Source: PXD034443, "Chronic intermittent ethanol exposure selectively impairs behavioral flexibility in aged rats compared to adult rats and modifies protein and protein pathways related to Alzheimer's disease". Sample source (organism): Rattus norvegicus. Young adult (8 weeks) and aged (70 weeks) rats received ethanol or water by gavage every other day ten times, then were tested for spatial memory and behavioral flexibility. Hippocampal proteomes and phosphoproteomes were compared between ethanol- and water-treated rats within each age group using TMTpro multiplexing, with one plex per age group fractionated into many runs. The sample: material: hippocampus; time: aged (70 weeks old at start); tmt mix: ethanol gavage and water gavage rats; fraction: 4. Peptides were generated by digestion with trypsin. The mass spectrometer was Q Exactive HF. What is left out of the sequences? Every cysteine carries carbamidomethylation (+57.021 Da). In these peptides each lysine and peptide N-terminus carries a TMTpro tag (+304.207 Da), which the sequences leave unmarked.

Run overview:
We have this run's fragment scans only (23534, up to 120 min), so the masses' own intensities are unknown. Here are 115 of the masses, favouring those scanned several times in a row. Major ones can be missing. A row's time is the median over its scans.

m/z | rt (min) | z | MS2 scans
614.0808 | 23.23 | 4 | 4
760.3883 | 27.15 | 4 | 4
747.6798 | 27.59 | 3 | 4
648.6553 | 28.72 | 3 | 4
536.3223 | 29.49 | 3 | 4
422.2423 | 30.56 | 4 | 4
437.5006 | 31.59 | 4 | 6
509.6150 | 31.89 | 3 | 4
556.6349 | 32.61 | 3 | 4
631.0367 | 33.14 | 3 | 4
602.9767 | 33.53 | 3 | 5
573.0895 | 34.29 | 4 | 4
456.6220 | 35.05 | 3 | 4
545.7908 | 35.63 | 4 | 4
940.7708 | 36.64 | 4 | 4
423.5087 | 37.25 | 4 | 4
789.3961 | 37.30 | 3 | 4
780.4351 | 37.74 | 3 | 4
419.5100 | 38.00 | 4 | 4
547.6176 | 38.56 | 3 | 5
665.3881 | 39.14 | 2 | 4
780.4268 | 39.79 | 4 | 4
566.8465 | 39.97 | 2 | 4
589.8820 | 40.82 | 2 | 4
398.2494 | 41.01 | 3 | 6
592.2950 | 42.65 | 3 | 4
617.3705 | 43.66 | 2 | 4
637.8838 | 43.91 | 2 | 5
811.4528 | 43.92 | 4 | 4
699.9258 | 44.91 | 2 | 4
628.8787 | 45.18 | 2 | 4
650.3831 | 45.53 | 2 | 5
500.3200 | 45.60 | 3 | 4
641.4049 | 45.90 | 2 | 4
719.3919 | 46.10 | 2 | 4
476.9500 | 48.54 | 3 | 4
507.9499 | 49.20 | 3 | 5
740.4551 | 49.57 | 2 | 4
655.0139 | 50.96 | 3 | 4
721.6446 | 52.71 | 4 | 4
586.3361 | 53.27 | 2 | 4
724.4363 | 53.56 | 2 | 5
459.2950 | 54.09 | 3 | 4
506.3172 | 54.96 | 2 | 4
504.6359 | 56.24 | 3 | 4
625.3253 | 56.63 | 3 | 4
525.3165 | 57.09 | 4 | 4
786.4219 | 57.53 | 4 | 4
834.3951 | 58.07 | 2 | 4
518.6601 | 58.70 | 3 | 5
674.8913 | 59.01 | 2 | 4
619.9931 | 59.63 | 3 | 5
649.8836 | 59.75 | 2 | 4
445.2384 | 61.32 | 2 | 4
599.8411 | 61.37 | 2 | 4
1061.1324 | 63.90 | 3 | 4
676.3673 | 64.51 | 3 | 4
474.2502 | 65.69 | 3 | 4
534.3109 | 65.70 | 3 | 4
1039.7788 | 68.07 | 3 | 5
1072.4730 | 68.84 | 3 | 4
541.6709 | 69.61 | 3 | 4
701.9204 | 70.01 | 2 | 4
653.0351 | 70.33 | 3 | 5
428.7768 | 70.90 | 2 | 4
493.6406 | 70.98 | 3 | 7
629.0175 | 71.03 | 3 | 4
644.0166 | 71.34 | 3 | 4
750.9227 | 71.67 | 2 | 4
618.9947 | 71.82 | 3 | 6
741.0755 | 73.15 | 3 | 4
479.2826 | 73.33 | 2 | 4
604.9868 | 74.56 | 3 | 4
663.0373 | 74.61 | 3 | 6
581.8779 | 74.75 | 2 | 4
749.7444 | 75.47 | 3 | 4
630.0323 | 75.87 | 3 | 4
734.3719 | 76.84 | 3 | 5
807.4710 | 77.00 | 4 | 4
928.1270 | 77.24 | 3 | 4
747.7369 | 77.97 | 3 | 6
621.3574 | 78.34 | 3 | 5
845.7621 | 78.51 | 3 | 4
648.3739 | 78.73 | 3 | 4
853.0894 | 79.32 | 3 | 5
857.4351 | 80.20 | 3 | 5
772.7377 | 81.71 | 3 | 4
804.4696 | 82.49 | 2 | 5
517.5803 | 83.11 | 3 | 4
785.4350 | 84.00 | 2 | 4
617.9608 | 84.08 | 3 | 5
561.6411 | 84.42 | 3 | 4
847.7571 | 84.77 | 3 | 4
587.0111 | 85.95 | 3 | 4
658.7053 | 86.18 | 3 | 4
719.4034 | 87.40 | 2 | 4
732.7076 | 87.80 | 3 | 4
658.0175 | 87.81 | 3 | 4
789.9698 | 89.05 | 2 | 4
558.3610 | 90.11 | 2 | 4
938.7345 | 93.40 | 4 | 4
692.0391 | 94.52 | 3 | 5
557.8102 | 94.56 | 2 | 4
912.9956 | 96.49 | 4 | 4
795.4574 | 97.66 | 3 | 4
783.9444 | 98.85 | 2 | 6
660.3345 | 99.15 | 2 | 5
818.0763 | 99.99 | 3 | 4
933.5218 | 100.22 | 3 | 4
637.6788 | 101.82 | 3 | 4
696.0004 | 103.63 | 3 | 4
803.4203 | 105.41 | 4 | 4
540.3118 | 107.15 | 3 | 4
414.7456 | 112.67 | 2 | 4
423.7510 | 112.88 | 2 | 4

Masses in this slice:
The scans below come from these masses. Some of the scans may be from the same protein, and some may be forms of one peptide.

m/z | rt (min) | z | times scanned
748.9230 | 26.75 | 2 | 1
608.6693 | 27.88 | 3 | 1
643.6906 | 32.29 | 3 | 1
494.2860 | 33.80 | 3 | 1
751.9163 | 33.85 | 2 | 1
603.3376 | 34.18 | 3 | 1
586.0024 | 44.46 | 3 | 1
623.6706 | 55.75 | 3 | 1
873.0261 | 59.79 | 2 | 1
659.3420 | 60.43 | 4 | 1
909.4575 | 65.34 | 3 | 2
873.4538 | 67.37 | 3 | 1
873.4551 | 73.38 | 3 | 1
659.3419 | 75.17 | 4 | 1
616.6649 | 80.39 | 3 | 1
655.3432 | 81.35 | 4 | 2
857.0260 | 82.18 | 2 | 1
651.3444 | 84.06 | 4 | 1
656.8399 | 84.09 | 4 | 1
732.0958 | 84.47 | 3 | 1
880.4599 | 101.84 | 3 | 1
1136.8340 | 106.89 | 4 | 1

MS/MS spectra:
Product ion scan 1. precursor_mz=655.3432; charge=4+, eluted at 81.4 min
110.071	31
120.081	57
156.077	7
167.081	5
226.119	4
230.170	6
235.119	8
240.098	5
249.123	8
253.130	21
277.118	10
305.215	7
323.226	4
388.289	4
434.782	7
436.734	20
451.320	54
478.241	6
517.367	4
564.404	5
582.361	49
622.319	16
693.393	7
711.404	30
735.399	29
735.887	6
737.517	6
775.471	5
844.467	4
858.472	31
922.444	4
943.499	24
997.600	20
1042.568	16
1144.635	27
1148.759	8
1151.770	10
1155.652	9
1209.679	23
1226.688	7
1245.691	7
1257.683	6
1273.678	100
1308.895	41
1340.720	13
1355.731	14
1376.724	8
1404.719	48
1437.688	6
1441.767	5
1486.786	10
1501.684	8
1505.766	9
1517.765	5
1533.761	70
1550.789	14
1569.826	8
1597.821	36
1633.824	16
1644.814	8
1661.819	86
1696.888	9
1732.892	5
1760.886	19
Peak assignments:
m/z 451.320: y1 +K
m/z 582.361: y2 +M
m/z 711.404: y3 +E
m/z 858.472: y4 +F
m/z 737.517: b1 +K
m/z 434.782: b2(2+) +M
m/z 997.600: b3 +E
m/z 1144.635: b4 +M[Oxidation]
m/z 1273.678: b5 +E
m/z 1404.719: b6 +M
m/z 1533.761: b7 +E
m/z 1661.819: b8 +Q
m/z 1760.886: b9 +V
m/z 693.393: y3-H2O
m/z 1209.679: b5-CH4SO
m/z 1340.720: b6-CH4SO
m/z 1597.821: b8-CH4SO
m/z 1696.888: b9-CH4SO
m/z 1245.691: a5
m/z 1376.724: a6
m/z 1505.766: a7
m/z 1633.824: a8
m/z 1732.892: a9
m/z 249.123: internal FE-CO
m/z 277.118: internal FE
m/z 120.081: Imm-F
m/z 305.215: tag ion
Peptide candidates:
1) KMEM[Oxidation]EMEQVFEMK, probability 0.95
Source protein: Septin-7 (Septin7, Q9WVC0)

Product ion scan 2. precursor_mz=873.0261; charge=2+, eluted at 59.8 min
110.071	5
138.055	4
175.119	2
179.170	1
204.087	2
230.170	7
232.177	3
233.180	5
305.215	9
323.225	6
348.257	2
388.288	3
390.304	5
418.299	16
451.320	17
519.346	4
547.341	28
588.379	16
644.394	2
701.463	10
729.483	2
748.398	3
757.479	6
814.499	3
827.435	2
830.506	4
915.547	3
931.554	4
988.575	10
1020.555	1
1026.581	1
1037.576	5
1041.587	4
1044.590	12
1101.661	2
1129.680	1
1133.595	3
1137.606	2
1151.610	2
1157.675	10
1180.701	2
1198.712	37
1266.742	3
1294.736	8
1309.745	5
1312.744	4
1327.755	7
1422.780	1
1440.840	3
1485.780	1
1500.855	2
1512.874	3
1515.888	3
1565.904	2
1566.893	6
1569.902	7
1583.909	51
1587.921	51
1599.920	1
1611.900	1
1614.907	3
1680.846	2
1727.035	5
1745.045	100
Peak assignments:
m/z 451.320: y1 +K
m/z 588.379: y2 +H
m/z 701.463: y3 +L
m/z 830.506: y4 +E
m/z 931.554: y5 +T
m/z 988.575: y6 +G
m/z 1101.661: y7 +L
m/z 1198.712: y8 +P
m/z 1327.755: y9 +E
m/z 418.299: b1 +L
m/z 547.341: b2 +E
m/z 644.394: b3 +P
m/z 757.479: b4 +L
m/z 814.499: b5 +G
m/z 915.547: b6 +T
m/z 1044.590: b7 +E
m/z 1157.675: b8 +L
m/z 1294.736: b9 +H
m/z 1180.701: y8-H2O
m/z 1309.745: y9-H2O
m/z 1026.581: b7-H2O
m/z 390.304: a1
m/z 519.346: a2
m/z 729.483: a4
m/z 1129.680: a8
m/z 1266.742: a9
m/z 1745.045: precursor
m/z 110.071: Imm-H
m/z 305.215: tag ion
Peptide candidates:
1) LEPLGTELHK, probability 0.99
Source protein: Apolipoprotein A-I (Apoa1, P04639)

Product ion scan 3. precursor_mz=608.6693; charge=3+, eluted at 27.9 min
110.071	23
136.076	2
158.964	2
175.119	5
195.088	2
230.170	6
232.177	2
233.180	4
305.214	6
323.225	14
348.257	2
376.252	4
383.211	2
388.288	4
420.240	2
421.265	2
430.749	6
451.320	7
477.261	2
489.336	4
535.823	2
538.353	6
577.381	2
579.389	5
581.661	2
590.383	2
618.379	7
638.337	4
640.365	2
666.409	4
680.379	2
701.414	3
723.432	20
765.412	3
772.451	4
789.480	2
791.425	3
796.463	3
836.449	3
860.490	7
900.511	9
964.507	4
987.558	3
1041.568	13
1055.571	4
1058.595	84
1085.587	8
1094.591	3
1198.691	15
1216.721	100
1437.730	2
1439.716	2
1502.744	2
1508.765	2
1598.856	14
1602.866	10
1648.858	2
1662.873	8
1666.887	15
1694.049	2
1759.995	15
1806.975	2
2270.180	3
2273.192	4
Peak assignments:
m/z 451.320: y1 +K
m/z 538.353: y2 +S
m/z 666.409: y3 +Q
m/z 723.432: y4 +G
m/z 860.490: y5 +H
m/z 430.749: y5(2+)
m/z 376.252: b1 +A
m/z 489.336: b2 +I
m/z 618.379: b3 +E
m/z 765.412: b4 +M[Oxidation]
m/z 836.449: b5 +A
m/z 964.507: b6 +Q
m/z 1041.568: y7-H2O
m/z 701.414: b4-CH4SO
m/z 772.451: b5-CH4SO
m/z 900.511: b6-CH4SO
m/z 1094.591: b8-CH4SO
m/z 348.257: a1
m/z 590.383: a3
m/z 110.071: Imm-H
m/z 305.214: tag ion
Peptide candidates:
1) AIEM[Oxidation]AQHGQSK, probability 0.99
Source protein: BR serine/threonine kinase 2 (Brsk2, A0A8I5ZLC7)

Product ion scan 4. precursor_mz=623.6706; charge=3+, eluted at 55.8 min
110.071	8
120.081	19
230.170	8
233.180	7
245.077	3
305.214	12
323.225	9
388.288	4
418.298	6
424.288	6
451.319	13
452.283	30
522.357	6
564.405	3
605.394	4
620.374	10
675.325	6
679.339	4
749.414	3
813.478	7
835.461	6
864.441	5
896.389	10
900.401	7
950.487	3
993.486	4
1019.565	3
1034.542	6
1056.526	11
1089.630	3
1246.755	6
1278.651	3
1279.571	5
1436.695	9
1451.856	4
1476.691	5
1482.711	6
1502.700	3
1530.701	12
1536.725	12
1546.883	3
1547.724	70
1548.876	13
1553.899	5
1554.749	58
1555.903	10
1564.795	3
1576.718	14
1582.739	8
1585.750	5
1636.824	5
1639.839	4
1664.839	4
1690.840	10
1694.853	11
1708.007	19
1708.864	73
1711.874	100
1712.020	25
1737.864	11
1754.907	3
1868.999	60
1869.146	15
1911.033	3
Peak assignments: nothing assigned
Peptide candidates: no confident match

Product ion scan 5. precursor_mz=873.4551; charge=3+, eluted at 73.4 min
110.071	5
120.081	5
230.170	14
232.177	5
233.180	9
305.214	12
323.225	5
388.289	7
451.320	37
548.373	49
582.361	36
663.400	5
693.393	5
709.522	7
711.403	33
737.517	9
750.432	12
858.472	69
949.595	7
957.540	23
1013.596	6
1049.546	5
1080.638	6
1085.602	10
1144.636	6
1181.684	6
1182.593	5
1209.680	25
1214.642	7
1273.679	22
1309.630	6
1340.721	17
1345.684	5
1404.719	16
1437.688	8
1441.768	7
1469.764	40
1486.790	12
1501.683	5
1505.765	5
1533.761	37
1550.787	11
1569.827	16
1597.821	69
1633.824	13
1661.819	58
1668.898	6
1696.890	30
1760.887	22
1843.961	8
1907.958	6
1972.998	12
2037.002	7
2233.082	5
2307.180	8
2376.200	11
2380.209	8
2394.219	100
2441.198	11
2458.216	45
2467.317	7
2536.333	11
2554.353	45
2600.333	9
The same neutral mass as scan 1, in a different charge state, but 8 min earlier. A modification may sit on another residue here, which would move the fragments between the two sites. The peaks in common include that scan's b6, b7, b8, b9, y1, y2, y3 and y4.
Peak assignments:
m/z 451.320: y1 +K
m/z 582.361: y2 +M
m/z 711.403: y3 +E
m/z 858.472: y4 +F
m/z 957.540: y5 +V
m/z 1085.602: y6 +Q
m/z 1214.642: y7 +E
m/z 1345.684: y8 +M
m/z 737.517: b1 +K
m/z 1013.596: b3 +M[Oxidation]E
m/z 1144.636: b4 +M
m/z 1273.679: b5 +E
m/z 1404.719: b6 +M
m/z 1533.761: b7 +E
m/z 1661.819: b8 +Q
m/z 1760.887: b9 +V
m/z 1907.958: b10 +F
m/z 2037.002: b11 +E
m/z 693.393: y3-H2O
m/z 949.595: b3-CH4SO
m/z 1080.638: b4-CH4SO
m/z 1209.680: b5-CH4SO
m/z 1340.721: b6-CH4SO
m/z 1469.764: b7-CH4SO
m/z 1597.821: b8-CH4SO
m/z 1696.890: b9-CH4SO
m/z 1843.961: b10-CH4SO
m/z 1972.998: b11-CH4SO
m/z 709.522: a1
m/z 1505.765: a7
m/z 1633.824: a8
m/z 120.081: Imm-F
m/z 305.214: tag ion
Peptide candidates:
1) KM[Oxidation]EMEMEQVFEMK, probability 0.95
Source protein: Septin-7 (Septin7, Q9WVC0)

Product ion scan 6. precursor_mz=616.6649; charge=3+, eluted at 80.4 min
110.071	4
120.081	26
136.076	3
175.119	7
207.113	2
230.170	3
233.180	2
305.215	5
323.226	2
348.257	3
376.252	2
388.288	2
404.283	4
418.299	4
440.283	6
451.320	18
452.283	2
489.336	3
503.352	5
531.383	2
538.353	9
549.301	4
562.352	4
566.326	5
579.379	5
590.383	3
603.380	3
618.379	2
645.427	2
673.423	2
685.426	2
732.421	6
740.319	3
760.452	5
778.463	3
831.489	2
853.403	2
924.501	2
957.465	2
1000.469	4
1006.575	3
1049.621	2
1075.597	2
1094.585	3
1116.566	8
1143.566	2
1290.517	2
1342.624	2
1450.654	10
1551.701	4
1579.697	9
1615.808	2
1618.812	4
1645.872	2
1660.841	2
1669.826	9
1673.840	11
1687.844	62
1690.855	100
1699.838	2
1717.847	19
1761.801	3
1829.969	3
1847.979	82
Peak assignments: nothing assigned
Peptide candidates: unidentified

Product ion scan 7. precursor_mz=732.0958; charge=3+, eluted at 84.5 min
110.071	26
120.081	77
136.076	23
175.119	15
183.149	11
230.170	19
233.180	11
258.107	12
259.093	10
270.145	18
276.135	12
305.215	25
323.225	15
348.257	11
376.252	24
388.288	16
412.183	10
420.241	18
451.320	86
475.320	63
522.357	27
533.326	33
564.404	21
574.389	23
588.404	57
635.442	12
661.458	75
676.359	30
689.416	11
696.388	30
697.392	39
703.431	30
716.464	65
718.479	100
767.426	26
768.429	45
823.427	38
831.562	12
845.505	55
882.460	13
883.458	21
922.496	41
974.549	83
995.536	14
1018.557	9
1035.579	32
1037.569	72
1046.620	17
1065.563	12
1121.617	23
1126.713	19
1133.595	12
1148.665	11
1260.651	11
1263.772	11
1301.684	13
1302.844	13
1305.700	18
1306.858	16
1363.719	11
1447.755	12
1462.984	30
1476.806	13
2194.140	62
Peak assignments:
m/z 451.320: y1 +K
m/z 564.404: y2 +I
m/z 661.458: y3 +P
m/z 718.479: y4 +G
m/z 831.562: y5 +L
m/z 376.252: b1 +A
m/z 475.320: b2 +V
m/z 588.404: b3 +I
m/z 716.464: b4 +Q
m/z 845.505: b5 +E
m/z 974.549: b6 +E
m/z 1121.617: b7 +F
m/z 1363.719: b9 +QN
m/z 1476.806: b10 +L
m/z 348.257: a1
m/z 258.107: internal QE
m/z 259.093: internal EE
m/z 276.135: internal FQ
m/z 120.081: Imm-F
m/z 305.215: tag ion
Peptide candidates:
1) AVIQEEFQNLGPIK, probability 0.99
Source protein: Na(+)/dicarboxylate cotransporter 3 (Slc13a3, Q9Z0Z5)

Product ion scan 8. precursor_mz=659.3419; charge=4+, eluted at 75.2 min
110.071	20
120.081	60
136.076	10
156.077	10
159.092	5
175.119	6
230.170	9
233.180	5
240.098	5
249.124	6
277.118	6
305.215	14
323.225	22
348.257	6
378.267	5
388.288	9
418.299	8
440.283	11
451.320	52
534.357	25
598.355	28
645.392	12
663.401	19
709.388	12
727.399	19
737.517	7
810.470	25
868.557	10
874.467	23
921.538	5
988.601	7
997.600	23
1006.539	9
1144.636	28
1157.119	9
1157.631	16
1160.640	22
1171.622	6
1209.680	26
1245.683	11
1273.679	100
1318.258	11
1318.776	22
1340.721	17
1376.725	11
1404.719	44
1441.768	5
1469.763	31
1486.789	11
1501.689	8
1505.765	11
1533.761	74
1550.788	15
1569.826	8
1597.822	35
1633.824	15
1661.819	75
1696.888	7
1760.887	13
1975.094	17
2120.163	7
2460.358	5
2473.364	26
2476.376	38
Relative to scan 1, the neutral mass is about 15.99 Da heavier. Shared peaks include that scan's b3, b4, b5, b6, b7, b8, b9 and y1. Moved by the same mass: scan 1's y2 to 598.355, y3 to 727.399, y4 to 874.467.
Peak assignments:
m/z 451.320: y1 +K
m/z 598.355: y2 +M[Oxidation]
m/z 727.399: y3 +E
m/z 874.467: y4 +F
m/z 737.517: b1 +K
m/z 868.557: b2 +M
m/z 997.600: b3 +E
m/z 1144.636: b4 +M[Oxidation]
m/z 1273.679: b5 +E
m/z 1404.719: b6 +M
m/z 1533.761: b7 +E
m/z 1661.819: b8 +Q
m/z 1760.887: b9 +V
m/z 534.357: y2-CH4SO
m/z 663.401: y3-CH4SO
m/z 709.388: y3-H2O
m/z 810.470: y4-CH4SO
m/z 1209.680: b5-CH4SO
m/z 1340.721: b6-CH4SO
m/z 1469.763: b7-CH4SO
m/z 1597.822: b8-CH4SO
m/z 1696.888: b9-CH4SO
m/z 1245.683: a5
m/z 1376.725: a6
m/z 1505.765: a7
m/z 1633.824: a8
m/z 249.124: internal FE-CO
m/z 277.118: internal FE
m/z 120.081: Imm-F
m/z 305.215: tag ion
Peptide candidates:
1) KMEM[Oxidation]EMEQVFEM[Oxidation]K, probability 0.98
Source protein: Septin-7 (Septin7, Q9WVC0)

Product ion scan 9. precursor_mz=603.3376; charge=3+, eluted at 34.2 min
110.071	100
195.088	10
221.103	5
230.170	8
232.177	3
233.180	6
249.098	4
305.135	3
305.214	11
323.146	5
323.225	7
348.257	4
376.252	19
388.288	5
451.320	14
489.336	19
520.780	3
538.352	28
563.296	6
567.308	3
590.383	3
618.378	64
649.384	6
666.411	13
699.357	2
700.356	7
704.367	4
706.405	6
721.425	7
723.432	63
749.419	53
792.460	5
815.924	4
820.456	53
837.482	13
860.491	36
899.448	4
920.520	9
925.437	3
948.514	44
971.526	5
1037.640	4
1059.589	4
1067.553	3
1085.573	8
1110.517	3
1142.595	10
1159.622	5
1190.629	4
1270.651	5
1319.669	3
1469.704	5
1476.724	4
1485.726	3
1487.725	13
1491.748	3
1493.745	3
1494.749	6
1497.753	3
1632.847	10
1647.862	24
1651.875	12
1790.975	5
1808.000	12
Relative to scan 3, the neutral mass is about 16.00 Da lighter. Shared peaks include that scan's b1, b2, b3, y1, y2, y3, y4 and y5. Moved by the same mass: scan 3's b4 to 749.419, b5 to 820.456, b6 to 948.514.
Peak assignments:
m/z 451.320: y1 +K
m/z 538.352: y2 +S
m/z 666.411: y3 +Q
m/z 723.432: y4 +G
m/z 860.491: y5 +H
m/z 1059.589: y7 +AQ
m/z 1190.629: y8 +M
m/z 1319.669: y9 +E
m/z 376.252: b1 +A
m/z 489.336: b2 +I
m/z 618.378: b3 +E
m/z 749.419: b4 +M
m/z 820.456: b5 +A
m/z 948.514: b6 +Q
m/z 1085.573: b7 +H
m/z 1142.595: b8 +G
m/z 1270.651: b9 +Q
m/z 649.384: y3-NH3
m/z 706.405: y4-NH3
m/z 971.526: y6-NH3
m/z 348.257: a1
m/z 590.383: a3
m/z 721.425: a4
m/z 792.460: a5
m/z 920.520: a6
m/z 1808.000: precursor
m/z 195.088: internal HG
m/z 323.146: internal QHG
m/z 110.071: Imm-H
m/z 305.214: tag ion
Peptide candidates:
1) AIEMAQHGQSK, probability 0.99
Source protein: BR serine/threonine kinase 2 (Brsk2, A0A8I5ZLC7)

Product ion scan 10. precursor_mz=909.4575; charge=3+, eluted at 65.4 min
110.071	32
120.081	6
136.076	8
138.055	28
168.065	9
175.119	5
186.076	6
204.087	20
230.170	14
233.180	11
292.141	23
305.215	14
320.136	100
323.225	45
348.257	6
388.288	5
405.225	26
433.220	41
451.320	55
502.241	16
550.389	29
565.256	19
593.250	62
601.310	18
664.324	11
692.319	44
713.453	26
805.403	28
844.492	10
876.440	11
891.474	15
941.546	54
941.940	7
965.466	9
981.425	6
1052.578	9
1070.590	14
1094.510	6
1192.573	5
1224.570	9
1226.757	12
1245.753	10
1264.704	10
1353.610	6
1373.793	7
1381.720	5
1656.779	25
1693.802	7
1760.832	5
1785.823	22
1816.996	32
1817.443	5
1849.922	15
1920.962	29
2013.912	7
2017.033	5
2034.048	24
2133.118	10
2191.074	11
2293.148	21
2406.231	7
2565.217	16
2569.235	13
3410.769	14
Peak assignments:
m/z 451.320: y1 +K
m/z 550.389: y2 +V
m/z 713.453: y3 +Y
m/z 844.492: y4 +M
m/z 941.546: y5 +P
m/z 1070.590: y6 +E
m/z 1381.720: b10
m/z 1656.779: b12 +CD
m/z 1785.823: b13 +E
m/z 941.940: b14(2+) +P
m/z 2013.912: b15 +M
m/z 1052.578: y6-H2O
m/z 664.324: y8-H2O(2+)
m/z 110.071: Imm-H
m/z 136.076: Imm-Y
m/z 305.215: tag ion
Peptide candidates:
1) QAHLCVLASN[Ammonia-loss]CDEPMYVK, probability 0.30
2) Q[Ammonia-loss]AHLCVLASNCDEPMYVK, probability 0.10
3) anything else, probability 0.60
Source protein: Small ribosomal subunit protein eS12 (Rps12, P63324), if the peptide is right

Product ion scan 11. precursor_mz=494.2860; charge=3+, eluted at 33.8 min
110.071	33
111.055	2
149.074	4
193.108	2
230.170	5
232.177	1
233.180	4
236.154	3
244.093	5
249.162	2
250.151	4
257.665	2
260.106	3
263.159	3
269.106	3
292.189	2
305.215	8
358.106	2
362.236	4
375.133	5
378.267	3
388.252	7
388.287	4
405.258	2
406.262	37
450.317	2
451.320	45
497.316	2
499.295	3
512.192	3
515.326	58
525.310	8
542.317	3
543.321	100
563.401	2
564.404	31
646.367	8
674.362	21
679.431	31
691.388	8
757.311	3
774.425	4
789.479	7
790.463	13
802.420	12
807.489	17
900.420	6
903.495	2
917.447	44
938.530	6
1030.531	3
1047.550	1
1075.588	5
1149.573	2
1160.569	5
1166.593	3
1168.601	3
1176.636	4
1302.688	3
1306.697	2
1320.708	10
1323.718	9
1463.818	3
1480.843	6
Peak assignments:
m/z 451.320: y1 +K
m/z 564.404: y2 +L
m/z 679.431: y3 +D
m/z 807.489: y4 +Q
m/z 938.530: y5 +M
m/z 1075.588: y6 +H
m/z 406.262: b1 +T
m/z 543.321: b2 +H
m/z 674.362: b3 +M
m/z 802.420: b4 +Q
m/z 917.447: b5 +D
m/z 1030.531: b6 +L
m/z 789.479: y4-H2O
m/z 790.463: y4-NH3
m/z 525.310: b2-H2O
m/z 263.159: b2-H2O(2+)
m/z 900.420: b5-NH3
m/z 378.267: a1
m/z 515.326: a2
m/z 646.367: a3
m/z 774.425: a4
m/z 1480.843: precursor
m/z 244.093: internal QD
m/z 260.106: internal MQ
m/z 269.106: internal HM
m/z 375.133: internal MQD
m/z 512.192: internal HMQD
m/z 110.071: Imm-H
m/z 305.215: tag ion
Peptide candidates:
1) THMQDLK, probability 0.99
Source protein: Septin-7 (Septin7, Q9WVC0) (or a close relative)

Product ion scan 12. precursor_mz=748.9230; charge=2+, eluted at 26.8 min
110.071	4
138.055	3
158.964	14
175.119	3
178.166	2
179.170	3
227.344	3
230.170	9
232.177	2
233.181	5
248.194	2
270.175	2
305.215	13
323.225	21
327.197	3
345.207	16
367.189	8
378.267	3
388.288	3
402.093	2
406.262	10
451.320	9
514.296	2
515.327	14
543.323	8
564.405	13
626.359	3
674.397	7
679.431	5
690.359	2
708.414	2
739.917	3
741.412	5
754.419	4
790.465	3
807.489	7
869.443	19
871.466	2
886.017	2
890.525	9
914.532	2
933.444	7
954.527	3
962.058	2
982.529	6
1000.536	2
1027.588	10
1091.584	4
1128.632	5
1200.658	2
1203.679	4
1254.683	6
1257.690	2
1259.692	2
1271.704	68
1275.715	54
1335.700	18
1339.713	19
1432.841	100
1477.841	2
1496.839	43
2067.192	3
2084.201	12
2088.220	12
Against scan 11, this peptide measures about 16.00 Da heavier. Recurring here: scan 11's b1, b2, y1, y2, y3 and y4. Shifted by that mass: scan 11's b3 to 690.359, b5 to 933.444, y5 to 954.527, y6 to 1091.584.
Peak assignments:
m/z 451.320: y1 +K
m/z 564.405: y2 +L
m/z 679.431: y3 +D
m/z 807.489: y4 +Q
m/z 954.527: y5 +M[Oxidation]
m/z 1091.584: y6 +H
m/z 406.262: b1 +T
m/z 543.323: b2 +H
m/z 690.359: b3 +M[Oxidation]
m/z 933.444: b5 +QD
m/z 790.465: y4-NH3
m/z 890.525: y5-CH4SO
m/z 1027.588: y6-CH4SO
m/z 626.359: b3-CH4SO
m/z 754.419: b4-CH4SO
m/z 869.443: b5-CH4SO
m/z 982.529: b6-CH4SO
m/z 378.267: a1
m/z 515.327: a2
m/z 739.917: precursor-H2O(2+)
m/z 1496.839: precursor
m/z 110.071: Imm-H
m/z 305.215: tag ion
Peptide candidates:
1) THM[Oxidation]QDLK, probability 0.90
Source protein: Septin-7 (Septin7, Q9WVC0) (or a close relative)

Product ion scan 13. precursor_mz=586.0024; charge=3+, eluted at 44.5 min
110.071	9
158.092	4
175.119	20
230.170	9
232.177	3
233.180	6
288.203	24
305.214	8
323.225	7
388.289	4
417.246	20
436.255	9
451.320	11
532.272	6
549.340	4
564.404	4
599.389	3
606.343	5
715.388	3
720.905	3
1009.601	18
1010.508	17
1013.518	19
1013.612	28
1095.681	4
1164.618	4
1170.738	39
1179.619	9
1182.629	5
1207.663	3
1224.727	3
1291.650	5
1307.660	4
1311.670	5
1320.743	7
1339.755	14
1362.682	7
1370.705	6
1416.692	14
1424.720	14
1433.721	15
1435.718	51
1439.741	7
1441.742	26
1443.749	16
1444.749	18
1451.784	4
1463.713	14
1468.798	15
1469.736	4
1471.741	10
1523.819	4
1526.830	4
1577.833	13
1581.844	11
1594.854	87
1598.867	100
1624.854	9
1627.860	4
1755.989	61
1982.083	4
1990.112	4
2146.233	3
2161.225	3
Peak assignments:
m/z 175.119: y1 +R
m/z 288.203: y2 +L
m/z 417.246: y3 +E
m/z 532.272: y4 +D
m/z 1207.663: y7 +NKE
m/z 1320.743: y8 +I
m/z 436.255: b1 +M
m/z 549.340: b2 +I
m/z 1095.681: b4 +NK
m/z 1224.727: b5 +E
m/z 1339.755: b6 +D
m/z 1468.798: b7 +E
m/z 158.092: y1-NH3
m/z 1755.989: precursor
m/z 305.214: tag ion
Peptide candidates:
1) MINKEDELR, probability 0.99
Source protein: NAD kinase 2, mitochondrial (Nadk2, Q1HCL7)

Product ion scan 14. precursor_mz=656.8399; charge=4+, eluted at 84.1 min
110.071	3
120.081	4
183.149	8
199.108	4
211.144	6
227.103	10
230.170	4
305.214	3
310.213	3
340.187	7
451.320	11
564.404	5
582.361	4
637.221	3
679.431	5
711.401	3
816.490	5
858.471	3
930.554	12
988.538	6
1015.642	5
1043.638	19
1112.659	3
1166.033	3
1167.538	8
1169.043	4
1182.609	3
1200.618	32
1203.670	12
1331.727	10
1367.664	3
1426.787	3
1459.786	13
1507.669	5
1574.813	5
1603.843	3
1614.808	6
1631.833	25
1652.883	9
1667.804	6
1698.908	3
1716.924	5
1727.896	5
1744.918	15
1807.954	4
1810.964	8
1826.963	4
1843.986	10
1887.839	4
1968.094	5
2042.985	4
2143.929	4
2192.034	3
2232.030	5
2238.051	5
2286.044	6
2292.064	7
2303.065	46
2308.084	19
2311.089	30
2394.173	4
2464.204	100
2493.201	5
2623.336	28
Peak assignments:
m/z 451.320: y1 +K
m/z 582.361: y2 +M
m/z 711.401: y3 +E
m/z 858.471: y4 +F
m/z 1367.664: y8
m/z 1887.839: y12
m/z 1667.804: b8
m/z 2042.985: b11 +VFE
m/z 120.081: Imm-F
m/z 305.214: tag ion
Peptide candidates:
1) KMEMEMEQVFEMK and a sodium ion in place of a proton (+21.982 Da), position not fixed by the fragments, probability 0.40
2) anything else, probability 0.60
Source protein: Septin-7 (Septin7, Q9WVC0), if the peptide is right

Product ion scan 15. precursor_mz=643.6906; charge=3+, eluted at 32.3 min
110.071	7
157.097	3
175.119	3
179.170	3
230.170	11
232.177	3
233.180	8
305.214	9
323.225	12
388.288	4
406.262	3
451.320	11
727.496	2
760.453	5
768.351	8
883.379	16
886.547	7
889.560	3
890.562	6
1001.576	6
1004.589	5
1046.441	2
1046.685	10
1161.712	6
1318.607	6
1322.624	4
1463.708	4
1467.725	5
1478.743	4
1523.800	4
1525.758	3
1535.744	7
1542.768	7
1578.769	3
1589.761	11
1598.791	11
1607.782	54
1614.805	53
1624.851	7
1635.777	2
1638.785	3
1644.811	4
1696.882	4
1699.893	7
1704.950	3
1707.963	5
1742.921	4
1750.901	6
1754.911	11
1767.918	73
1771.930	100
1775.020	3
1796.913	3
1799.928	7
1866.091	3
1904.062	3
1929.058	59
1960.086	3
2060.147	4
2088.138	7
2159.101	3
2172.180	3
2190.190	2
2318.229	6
Peak assignments:
m/z 451.320: y1 +K
m/z 1046.685: y3 +YK
m/z 1161.712: y4 +D
m/z 1523.800: y7 +CSD
m/z 406.262: b1 +T
m/z 768.351: b4 +CSD
m/z 883.379: b5 +D
m/z 1046.441: b6 +Y
m/z 1478.743: b7 +K
m/z 1929.058: precursor
m/z 305.214: tag ion
Peptide candidates:
1) TCSDDYKK, probability 0.90
Source protein: Zinc finger MYM-type containing 2 (Zmym2, A0ABK0L8Q0)

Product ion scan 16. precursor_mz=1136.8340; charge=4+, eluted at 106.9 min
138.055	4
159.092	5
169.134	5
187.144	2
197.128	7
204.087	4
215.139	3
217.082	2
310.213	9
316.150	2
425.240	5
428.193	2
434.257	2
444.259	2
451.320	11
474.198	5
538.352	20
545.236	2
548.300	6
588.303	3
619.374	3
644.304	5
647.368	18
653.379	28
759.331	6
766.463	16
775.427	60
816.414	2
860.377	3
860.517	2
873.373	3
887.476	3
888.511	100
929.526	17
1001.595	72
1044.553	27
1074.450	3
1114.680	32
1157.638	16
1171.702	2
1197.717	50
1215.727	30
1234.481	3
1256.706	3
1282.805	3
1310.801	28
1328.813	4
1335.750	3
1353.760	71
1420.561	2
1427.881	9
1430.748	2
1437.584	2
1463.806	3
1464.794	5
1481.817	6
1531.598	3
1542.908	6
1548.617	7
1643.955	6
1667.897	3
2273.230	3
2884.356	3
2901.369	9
Peak assignments:
m/z 451.320: y1 +K
m/z 538.352: y2 +S
m/z 653.379: y3 +D
m/z 766.463: y4 +I
m/z 929.526: y5 +Y
m/z 1044.553: y6 +D
m/z 1157.638: y7 +I
m/z 1256.706: y8 +V
m/z 1353.760: y9 +P
m/z 1481.817: y10 +Q
m/z 1667.897: y11 +W
m/z 2901.369: y23
m/z 434.257: b1 +E
m/z 548.300: b3 +GG
m/z 647.368: b4 +V
m/z 775.427: b5 +Q
m/z 888.511: b6 +L
m/z 1001.595: b7 +L
m/z 1114.680: b8 +L
m/z 1215.727: b9 +T
m/z 1328.813: b10 +I
m/z 1427.881: b11 +V
m/z 1542.908: b12 +D
m/z 1643.955: b13 +T
m/z 1335.750: y9-H2O
m/z 1463.806: y10-H2O
m/z 1464.794: y10-NH3
m/z 2884.356: y23-NH3
m/z 1197.717: b9-H2O
m/z 1310.801: b10-H2O
m/z 619.374: a4
m/z 860.517: a6
m/z 169.134: internal PV-CO
m/z 187.144: internal LT-CO
m/z 197.128: internal PV
m/z 215.139: internal LT
m/z 217.082: internal DT
m/z 310.213: internal PVI
m/z 316.150: internal VDT
m/z 425.240: internal PVID
m/z 474.198: internal PGFGD
m/z 545.236: internal PGFGDA
m/z 588.303: internal PVIDY
m/z 159.092: Imm-W
Peptide candidates:
1) EGGVQLLLTIVDTPGFGDAVDNSNCWQPVIDYIDSK, probability 0.99
Source protein: Septin-7 (Septin7, Q9WVC0)

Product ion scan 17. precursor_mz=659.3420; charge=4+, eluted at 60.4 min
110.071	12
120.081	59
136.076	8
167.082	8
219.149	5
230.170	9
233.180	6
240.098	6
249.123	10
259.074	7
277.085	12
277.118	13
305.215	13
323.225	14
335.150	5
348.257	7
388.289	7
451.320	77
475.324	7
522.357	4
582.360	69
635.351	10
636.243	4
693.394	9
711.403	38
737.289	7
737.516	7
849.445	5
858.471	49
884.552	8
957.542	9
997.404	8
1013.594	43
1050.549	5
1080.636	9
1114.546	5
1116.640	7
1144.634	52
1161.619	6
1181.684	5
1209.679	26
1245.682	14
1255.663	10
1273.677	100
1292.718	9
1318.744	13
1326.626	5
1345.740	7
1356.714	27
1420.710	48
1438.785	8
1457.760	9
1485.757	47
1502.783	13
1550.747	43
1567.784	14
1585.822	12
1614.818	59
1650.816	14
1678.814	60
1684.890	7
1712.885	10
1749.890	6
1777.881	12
Same precursor as scan 8, but 15 min earlier. A modification may sit on another residue here, which would move the fragments between the two sites. The peaks in common include that scan's b1, b4, b5 and y1.
Peak assignments:
m/z 451.320: y1 +K
m/z 582.360: y2 +M
m/z 711.403: y3 +E
m/z 858.471: y4 +F
m/z 957.542: y5 +V
m/z 737.516: b1 +K
m/z 884.552: b2 +M[Oxidation]
m/z 1013.594: b3 +E
m/z 1144.634: b4 +M
m/z 1273.677: b5 +E
m/z 1420.710: b6 +M[Oxidation]
m/z 693.394: y3-H2O
m/z 1080.636: b4-CH4SO
m/z 1209.679: b5-CH4SO
m/z 1255.663: b5-H2O
m/z 1356.714: b6-CH4SO
m/z 1485.757: b7-CH4SO
m/z 1712.885: b9-CH4SO
m/z 1116.640: a4
m/z 1245.682: a5
m/z 249.123: internal FE-CO
m/z 259.074: internal M[Oxidation]E-H2O
m/z 277.085: internal M[Oxidation]E
m/z 277.118: internal FE
m/z 120.081: Imm-F
m/z 305.215: tag ion
Peptide candidates:
1) KM[Oxidation]EMEM[Oxidation]EQVFEMK, probability 0.98
Source protein: Septin-7 (Septin7, Q9WVC0)

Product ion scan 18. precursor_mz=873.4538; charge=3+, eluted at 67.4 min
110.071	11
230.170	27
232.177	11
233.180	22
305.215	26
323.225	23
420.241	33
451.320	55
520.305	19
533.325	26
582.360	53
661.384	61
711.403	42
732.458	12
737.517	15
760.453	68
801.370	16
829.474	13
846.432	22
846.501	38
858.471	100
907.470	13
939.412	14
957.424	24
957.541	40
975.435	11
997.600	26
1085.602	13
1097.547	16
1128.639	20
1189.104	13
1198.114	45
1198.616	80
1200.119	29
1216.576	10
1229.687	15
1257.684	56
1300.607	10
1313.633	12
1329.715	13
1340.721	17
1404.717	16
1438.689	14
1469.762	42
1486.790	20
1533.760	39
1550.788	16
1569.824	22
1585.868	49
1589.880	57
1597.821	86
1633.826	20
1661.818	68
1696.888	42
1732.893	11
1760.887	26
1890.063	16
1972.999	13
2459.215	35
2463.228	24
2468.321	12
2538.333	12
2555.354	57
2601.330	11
Same precursor as scan 5, but 6 min earlier. A modification may sit on another residue here, which would move the fragments between the two sites. The peaks in common include scan 5's b8, b9, y1, y2, y3, y4, y5 and y6.
Peak assignments:
m/z 451.320: y1 +K
m/z 582.360: y2 +M
m/z 711.403: y3 +E
m/z 858.471: y4 +F
m/z 957.541: y5 +V
m/z 1085.602: y6 +Q
m/z 737.517: b1 +K
m/z 997.600: b3 +ME
m/z 1128.639: b4 +M
m/z 1257.684: b5 +E
m/z 1404.717: b6 +M[Oxidation]
m/z 1533.760: b7 +E
m/z 1661.818: b8 +Q
m/z 1760.887: b9 +V
m/z 1340.721: b6-CH4SO
m/z 1469.762: b7-CH4SO
m/z 1597.821: b8-CH4SO
m/z 1696.888: b9-CH4SO
m/z 1972.999: b11-CH4SO
m/z 1229.687: a5
m/z 1633.826: a8
m/z 1732.893: a9
m/z 305.215: tag ion
Peptide candidates:
1) KMEMEM[Oxidation]EQVFEMK, probability 0.98
Source protein: Septin-7 (Septin7, Q9WVC0)

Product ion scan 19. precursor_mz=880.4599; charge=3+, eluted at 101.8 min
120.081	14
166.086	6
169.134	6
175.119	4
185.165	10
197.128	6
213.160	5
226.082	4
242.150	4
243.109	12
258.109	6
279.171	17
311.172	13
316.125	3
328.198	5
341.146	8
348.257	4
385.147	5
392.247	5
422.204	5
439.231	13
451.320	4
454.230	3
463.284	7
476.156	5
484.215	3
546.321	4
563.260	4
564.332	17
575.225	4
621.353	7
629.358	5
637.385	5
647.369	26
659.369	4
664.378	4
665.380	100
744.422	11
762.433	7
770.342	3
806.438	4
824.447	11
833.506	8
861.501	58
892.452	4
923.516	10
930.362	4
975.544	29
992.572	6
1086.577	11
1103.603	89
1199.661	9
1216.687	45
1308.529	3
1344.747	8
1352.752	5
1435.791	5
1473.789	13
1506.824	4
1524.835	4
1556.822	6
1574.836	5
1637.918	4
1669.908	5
Peak assignments:
m/z 166.086: y1 +F
m/z 279.171: y2 +I
m/z 392.247: b1 +S
m/z 463.284: b2 +A
m/z 564.332: b3 +T
m/z 665.380: b4 +T
m/z 762.433: b5 +P
m/z 861.501: b6 +V
m/z 975.544: b7 +N
m/z 1103.603: b8 +Q
m/z 1216.687: b9 +I
m/z 1344.747: b10 +Q
m/z 1473.789: b11 +E
m/z 1574.836: b12 +T
m/z 546.321: b3-H2O
m/z 647.369: b4-H2O
m/z 744.422: b5-H2O
m/z 1086.577: b8-NH3
m/z 1199.661: b9-NH3
m/z 1556.822: b12-H2O
m/z 1669.908: b13-H2O
m/z 637.385: a4
m/z 833.506: a6
m/z 169.134: internal PV-CO
m/z 185.165: internal VI-CO
m/z 197.128: internal PV
m/z 213.160: internal VI
m/z 242.150: internal QI
m/z 243.109: internal NQ
m/z 258.109: internal QE
m/z 311.172: internal PVN
m/z 316.125: internal SNN
m/z 439.231: internal PVNQ
m/z 476.156: internal SNNC
m/z 120.081: Imm-F
Peptide candidates:
1) SATTPVNQIQETISNNCVVIF, probability 0.99
Source protein: Glutaredoxin-2, mitochondrial (Glrx2, Q6AXW1)

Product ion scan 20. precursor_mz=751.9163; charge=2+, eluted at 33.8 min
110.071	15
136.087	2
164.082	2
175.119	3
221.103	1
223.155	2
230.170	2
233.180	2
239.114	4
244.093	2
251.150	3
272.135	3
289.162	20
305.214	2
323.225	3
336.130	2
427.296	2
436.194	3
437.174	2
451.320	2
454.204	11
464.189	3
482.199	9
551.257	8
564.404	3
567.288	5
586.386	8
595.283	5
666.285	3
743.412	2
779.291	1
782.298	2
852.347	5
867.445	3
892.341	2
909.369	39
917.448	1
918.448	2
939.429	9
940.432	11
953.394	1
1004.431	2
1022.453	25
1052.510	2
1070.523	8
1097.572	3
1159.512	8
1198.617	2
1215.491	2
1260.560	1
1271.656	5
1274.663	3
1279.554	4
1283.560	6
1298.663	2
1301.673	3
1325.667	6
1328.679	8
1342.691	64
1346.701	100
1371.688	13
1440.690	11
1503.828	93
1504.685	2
Peak assignments: nothing assigned
Peptide candidates: no confident match

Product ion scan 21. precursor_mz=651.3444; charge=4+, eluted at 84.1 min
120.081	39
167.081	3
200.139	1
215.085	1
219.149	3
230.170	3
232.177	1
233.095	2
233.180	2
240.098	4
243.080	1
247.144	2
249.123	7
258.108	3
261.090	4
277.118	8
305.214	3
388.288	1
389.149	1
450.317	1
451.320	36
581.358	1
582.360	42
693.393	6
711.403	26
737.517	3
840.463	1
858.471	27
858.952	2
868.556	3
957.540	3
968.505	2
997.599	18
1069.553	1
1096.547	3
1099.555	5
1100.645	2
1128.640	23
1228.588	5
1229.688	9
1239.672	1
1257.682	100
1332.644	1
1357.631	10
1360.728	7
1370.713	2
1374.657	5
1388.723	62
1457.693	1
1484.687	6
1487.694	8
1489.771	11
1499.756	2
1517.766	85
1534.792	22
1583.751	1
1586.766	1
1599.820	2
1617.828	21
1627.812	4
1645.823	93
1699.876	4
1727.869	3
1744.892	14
Relative to scan 18, this peptide measures about 15.99 Da lighter. Shared peaks include scan 18's b3, b4, b5, y1, y2, y3, y4 and y5. Moved by the same mass: that scan's b6 to 1388.723, b7 to 1517.766, b8 to 1645.823, b9 to 1744.892.
Peak assignments:
m/z 451.320: y1 +K
m/z 582.360: y2 +M
m/z 711.403: y3 +E
m/z 858.471: y4 +F
m/z 957.540: y5 +V
m/z 737.517: b1 +K
m/z 868.556: b2 +M
m/z 997.599: b3 +E
m/z 1128.640: b4 +M
m/z 1257.682: b5 +E
m/z 1388.723: b6 +M
m/z 1517.766: b7 +E
m/z 1645.823: b8 +Q
m/z 1744.892: b9 +V
m/z 693.393: y3-H2O
m/z 840.463: y4-H2O
m/z 1457.693: y9-NH3
m/z 1239.672: b5-H2O
m/z 1370.713: b6-H2O
m/z 1499.756: b7-H2O
m/z 1627.812: b8-H2O
m/z 1727.869: b9-NH3
m/z 1100.645: a4
m/z 1229.688: a5
m/z 1360.728: a6
m/z 1489.771: a7
m/z 1617.828: a8
m/z 219.149: internal VF-CO
m/z 233.095: internal ME-CO
m/z 240.098: internal EQ-H2O
m/z 243.080: internal ME-H2O
m/z 247.144: internal VF
m/z 249.123: internal FE-CO
m/z 258.108: internal EQ
m/z 261.090: internal ME
m/z 277.118: internal FE
m/z 389.149: internal MEQ
m/z 120.081: Imm-F
m/z 305.214: tag ion
Peptide candidates:
1) KMEMEMEQVFEMK, probability 0.99
Source protein: Septin-7 (Septin7, Q9WVC0)

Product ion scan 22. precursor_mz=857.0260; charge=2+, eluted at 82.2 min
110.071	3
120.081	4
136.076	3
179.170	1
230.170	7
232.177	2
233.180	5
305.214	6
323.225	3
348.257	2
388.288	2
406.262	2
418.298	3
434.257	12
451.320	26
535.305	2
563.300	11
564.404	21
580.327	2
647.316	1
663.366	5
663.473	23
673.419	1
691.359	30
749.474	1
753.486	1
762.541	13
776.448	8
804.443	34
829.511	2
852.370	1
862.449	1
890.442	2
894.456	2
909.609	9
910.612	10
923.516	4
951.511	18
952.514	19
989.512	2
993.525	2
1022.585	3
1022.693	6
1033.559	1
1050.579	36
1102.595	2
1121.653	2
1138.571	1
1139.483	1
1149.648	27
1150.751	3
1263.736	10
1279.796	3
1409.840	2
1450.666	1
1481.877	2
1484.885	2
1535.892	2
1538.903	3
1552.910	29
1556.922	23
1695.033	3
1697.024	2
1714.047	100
Peak assignments:
m/z 451.320: y1 +K
m/z 564.404: y2 +I
m/z 663.473: y3 +V
m/z 762.541: y4 +V
m/z 909.609: y5 +F
m/z 1022.693: y6 +I
m/z 1150.751: y7 +Q
m/z 1279.796: y8 +E
m/z 434.257: b1 +E
m/z 563.300: b2 +E
m/z 691.359: b3 +Q
m/z 804.443: b4 +I
m/z 951.511: b5 +F
m/z 1050.579: b6 +V
m/z 1149.648: b7 +V
m/z 1033.559: b6-NH3
m/z 406.262: a1
m/z 535.305: a2
m/z 663.366: a3
m/z 776.448: a4
m/z 923.516: a5
m/z 1022.585: a6
m/z 1121.653: a7
m/z 120.081: Imm-F
m/z 305.214: tag ion
m/z 910.612: y5 13C
m/z 952.514: b5 13C
Peptide candidates:
1) EEQIFVVIK, probability 0.99
Source protein: BR serine/threonine kinase 2 (Brsk2, A0A8I5ZLC7)

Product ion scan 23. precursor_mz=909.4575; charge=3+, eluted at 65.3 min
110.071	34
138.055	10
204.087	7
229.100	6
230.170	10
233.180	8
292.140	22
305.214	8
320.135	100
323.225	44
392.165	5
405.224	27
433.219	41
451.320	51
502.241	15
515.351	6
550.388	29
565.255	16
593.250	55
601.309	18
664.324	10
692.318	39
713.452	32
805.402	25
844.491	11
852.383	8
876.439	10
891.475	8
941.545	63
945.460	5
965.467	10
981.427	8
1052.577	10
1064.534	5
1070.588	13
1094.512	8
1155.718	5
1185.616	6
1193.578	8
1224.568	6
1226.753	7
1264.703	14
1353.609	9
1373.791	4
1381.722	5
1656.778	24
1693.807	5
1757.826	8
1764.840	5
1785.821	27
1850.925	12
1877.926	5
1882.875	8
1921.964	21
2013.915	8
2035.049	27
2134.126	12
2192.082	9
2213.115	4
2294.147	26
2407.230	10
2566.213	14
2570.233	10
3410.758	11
Peak assignments:
m/z 451.320: y1 +K
m/z 550.388: y2 +V
m/z 713.452: y3 +Y
m/z 844.491: y4 +M
m/z 941.545: y5 +P
m/z 1070.588: y6 +E
m/z 1185.616: y7 +D
m/z 1381.722: b10
m/z 1656.778: b12 +CD
m/z 1785.821: b13 +E
m/z 1882.875: b14 +P
m/z 2013.915: b15 +M
m/z 1052.577: y6-H2O
m/z 664.324: y8-H2O(2+)
m/z 1757.826: a13
m/z 392.165: internal PMY
m/z 110.071: Imm-H
m/z 305.214: tag ion
Peptide candidates:
1) QAHLCVLASN[Ammonia-loss]CDEPMYVK, probability 0.30
2) Q[Ammonia-loss]AHLCVLASNCDEPMYVK, probability 0.10
3) anything else, probability 0.60
Source protein: Small ribosomal subunit protein eS12 (Rps12, P63324), if the peptide is right

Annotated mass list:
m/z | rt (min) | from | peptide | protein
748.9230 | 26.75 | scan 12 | THM[Oxidation]QDLK | Septin7 (or a close relative)
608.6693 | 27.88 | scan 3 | AIEM[Oxidation]AQHGQSK | Brsk2
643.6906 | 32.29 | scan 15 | TCSDDYKK | Zmym2
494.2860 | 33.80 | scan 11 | THMQDLK | Septin7 (or a close relative)
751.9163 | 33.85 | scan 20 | no label | -
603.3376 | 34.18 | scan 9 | AIEMAQHGQSK | Brsk2
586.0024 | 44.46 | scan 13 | MINKEDELR | Nadk2
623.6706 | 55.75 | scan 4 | no label | -
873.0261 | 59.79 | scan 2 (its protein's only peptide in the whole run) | LEPLGTELHK | Apoa1 (rests on one peptide)
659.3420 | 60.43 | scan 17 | KM[Oxidation]EMEM[Oxidation]EQVFEMK | Septin7
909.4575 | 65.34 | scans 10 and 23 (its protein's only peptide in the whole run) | QAHLCVLASN[Ammonia-loss]CDEPMYVK (only a guess) | Rps12, if the peptide is right (rests on one peptide)
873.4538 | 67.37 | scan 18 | KMEMEM[Oxidation]EQVFEMK | Septin7
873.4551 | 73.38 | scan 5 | KM[Oxidation]EMEMEQVFEMK | Septin7
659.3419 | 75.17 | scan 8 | KMEM[Oxidation]EMEQVFEM[Oxidation]K | Septin7
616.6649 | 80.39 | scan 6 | no label | -
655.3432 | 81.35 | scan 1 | KMEM[Oxidation]EMEQVFEMK | Septin7
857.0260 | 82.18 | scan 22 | EEQIFVVIK | Brsk2
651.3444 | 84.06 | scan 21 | KMEMEMEQVFEMK | Septin7
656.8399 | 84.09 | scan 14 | KMEMEMEQVFEMK with a sodium ion in place of a proton (+21.982 Da); the site is not settled (only a guess) | Septin7, if the peptide is right
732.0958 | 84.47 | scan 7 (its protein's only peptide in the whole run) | AVIQEEFQNLGPIK | Slc13a3 (rests on one peptide)
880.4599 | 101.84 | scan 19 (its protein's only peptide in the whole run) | SATTPVNQIQETISNNCVVIF | Glrx2 (rests on one peptide)
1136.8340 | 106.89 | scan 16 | EGGVQLLLTIVDTPGFGDAVDNSNCWQPVIDYIDSK | Septin7

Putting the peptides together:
- Scans 1, 5, 8, 11, 12, 16, 17, 18 and 21: 3 peptides of Septin-7 (Septin7, Q9WVC0). These scans cover residues 101-136, 291-297 and 351-363 of its 436 residues. 1 of the peptides could also come from a close relative. Scan 14 may belong here too.
- Scans 3, 9 and 22: 2 peptides of BR serine/threonine kinase 2 (Brsk2, A0A8I5ZLC7). These scans cover residues 401-411 and 554-562 of its 741 residues.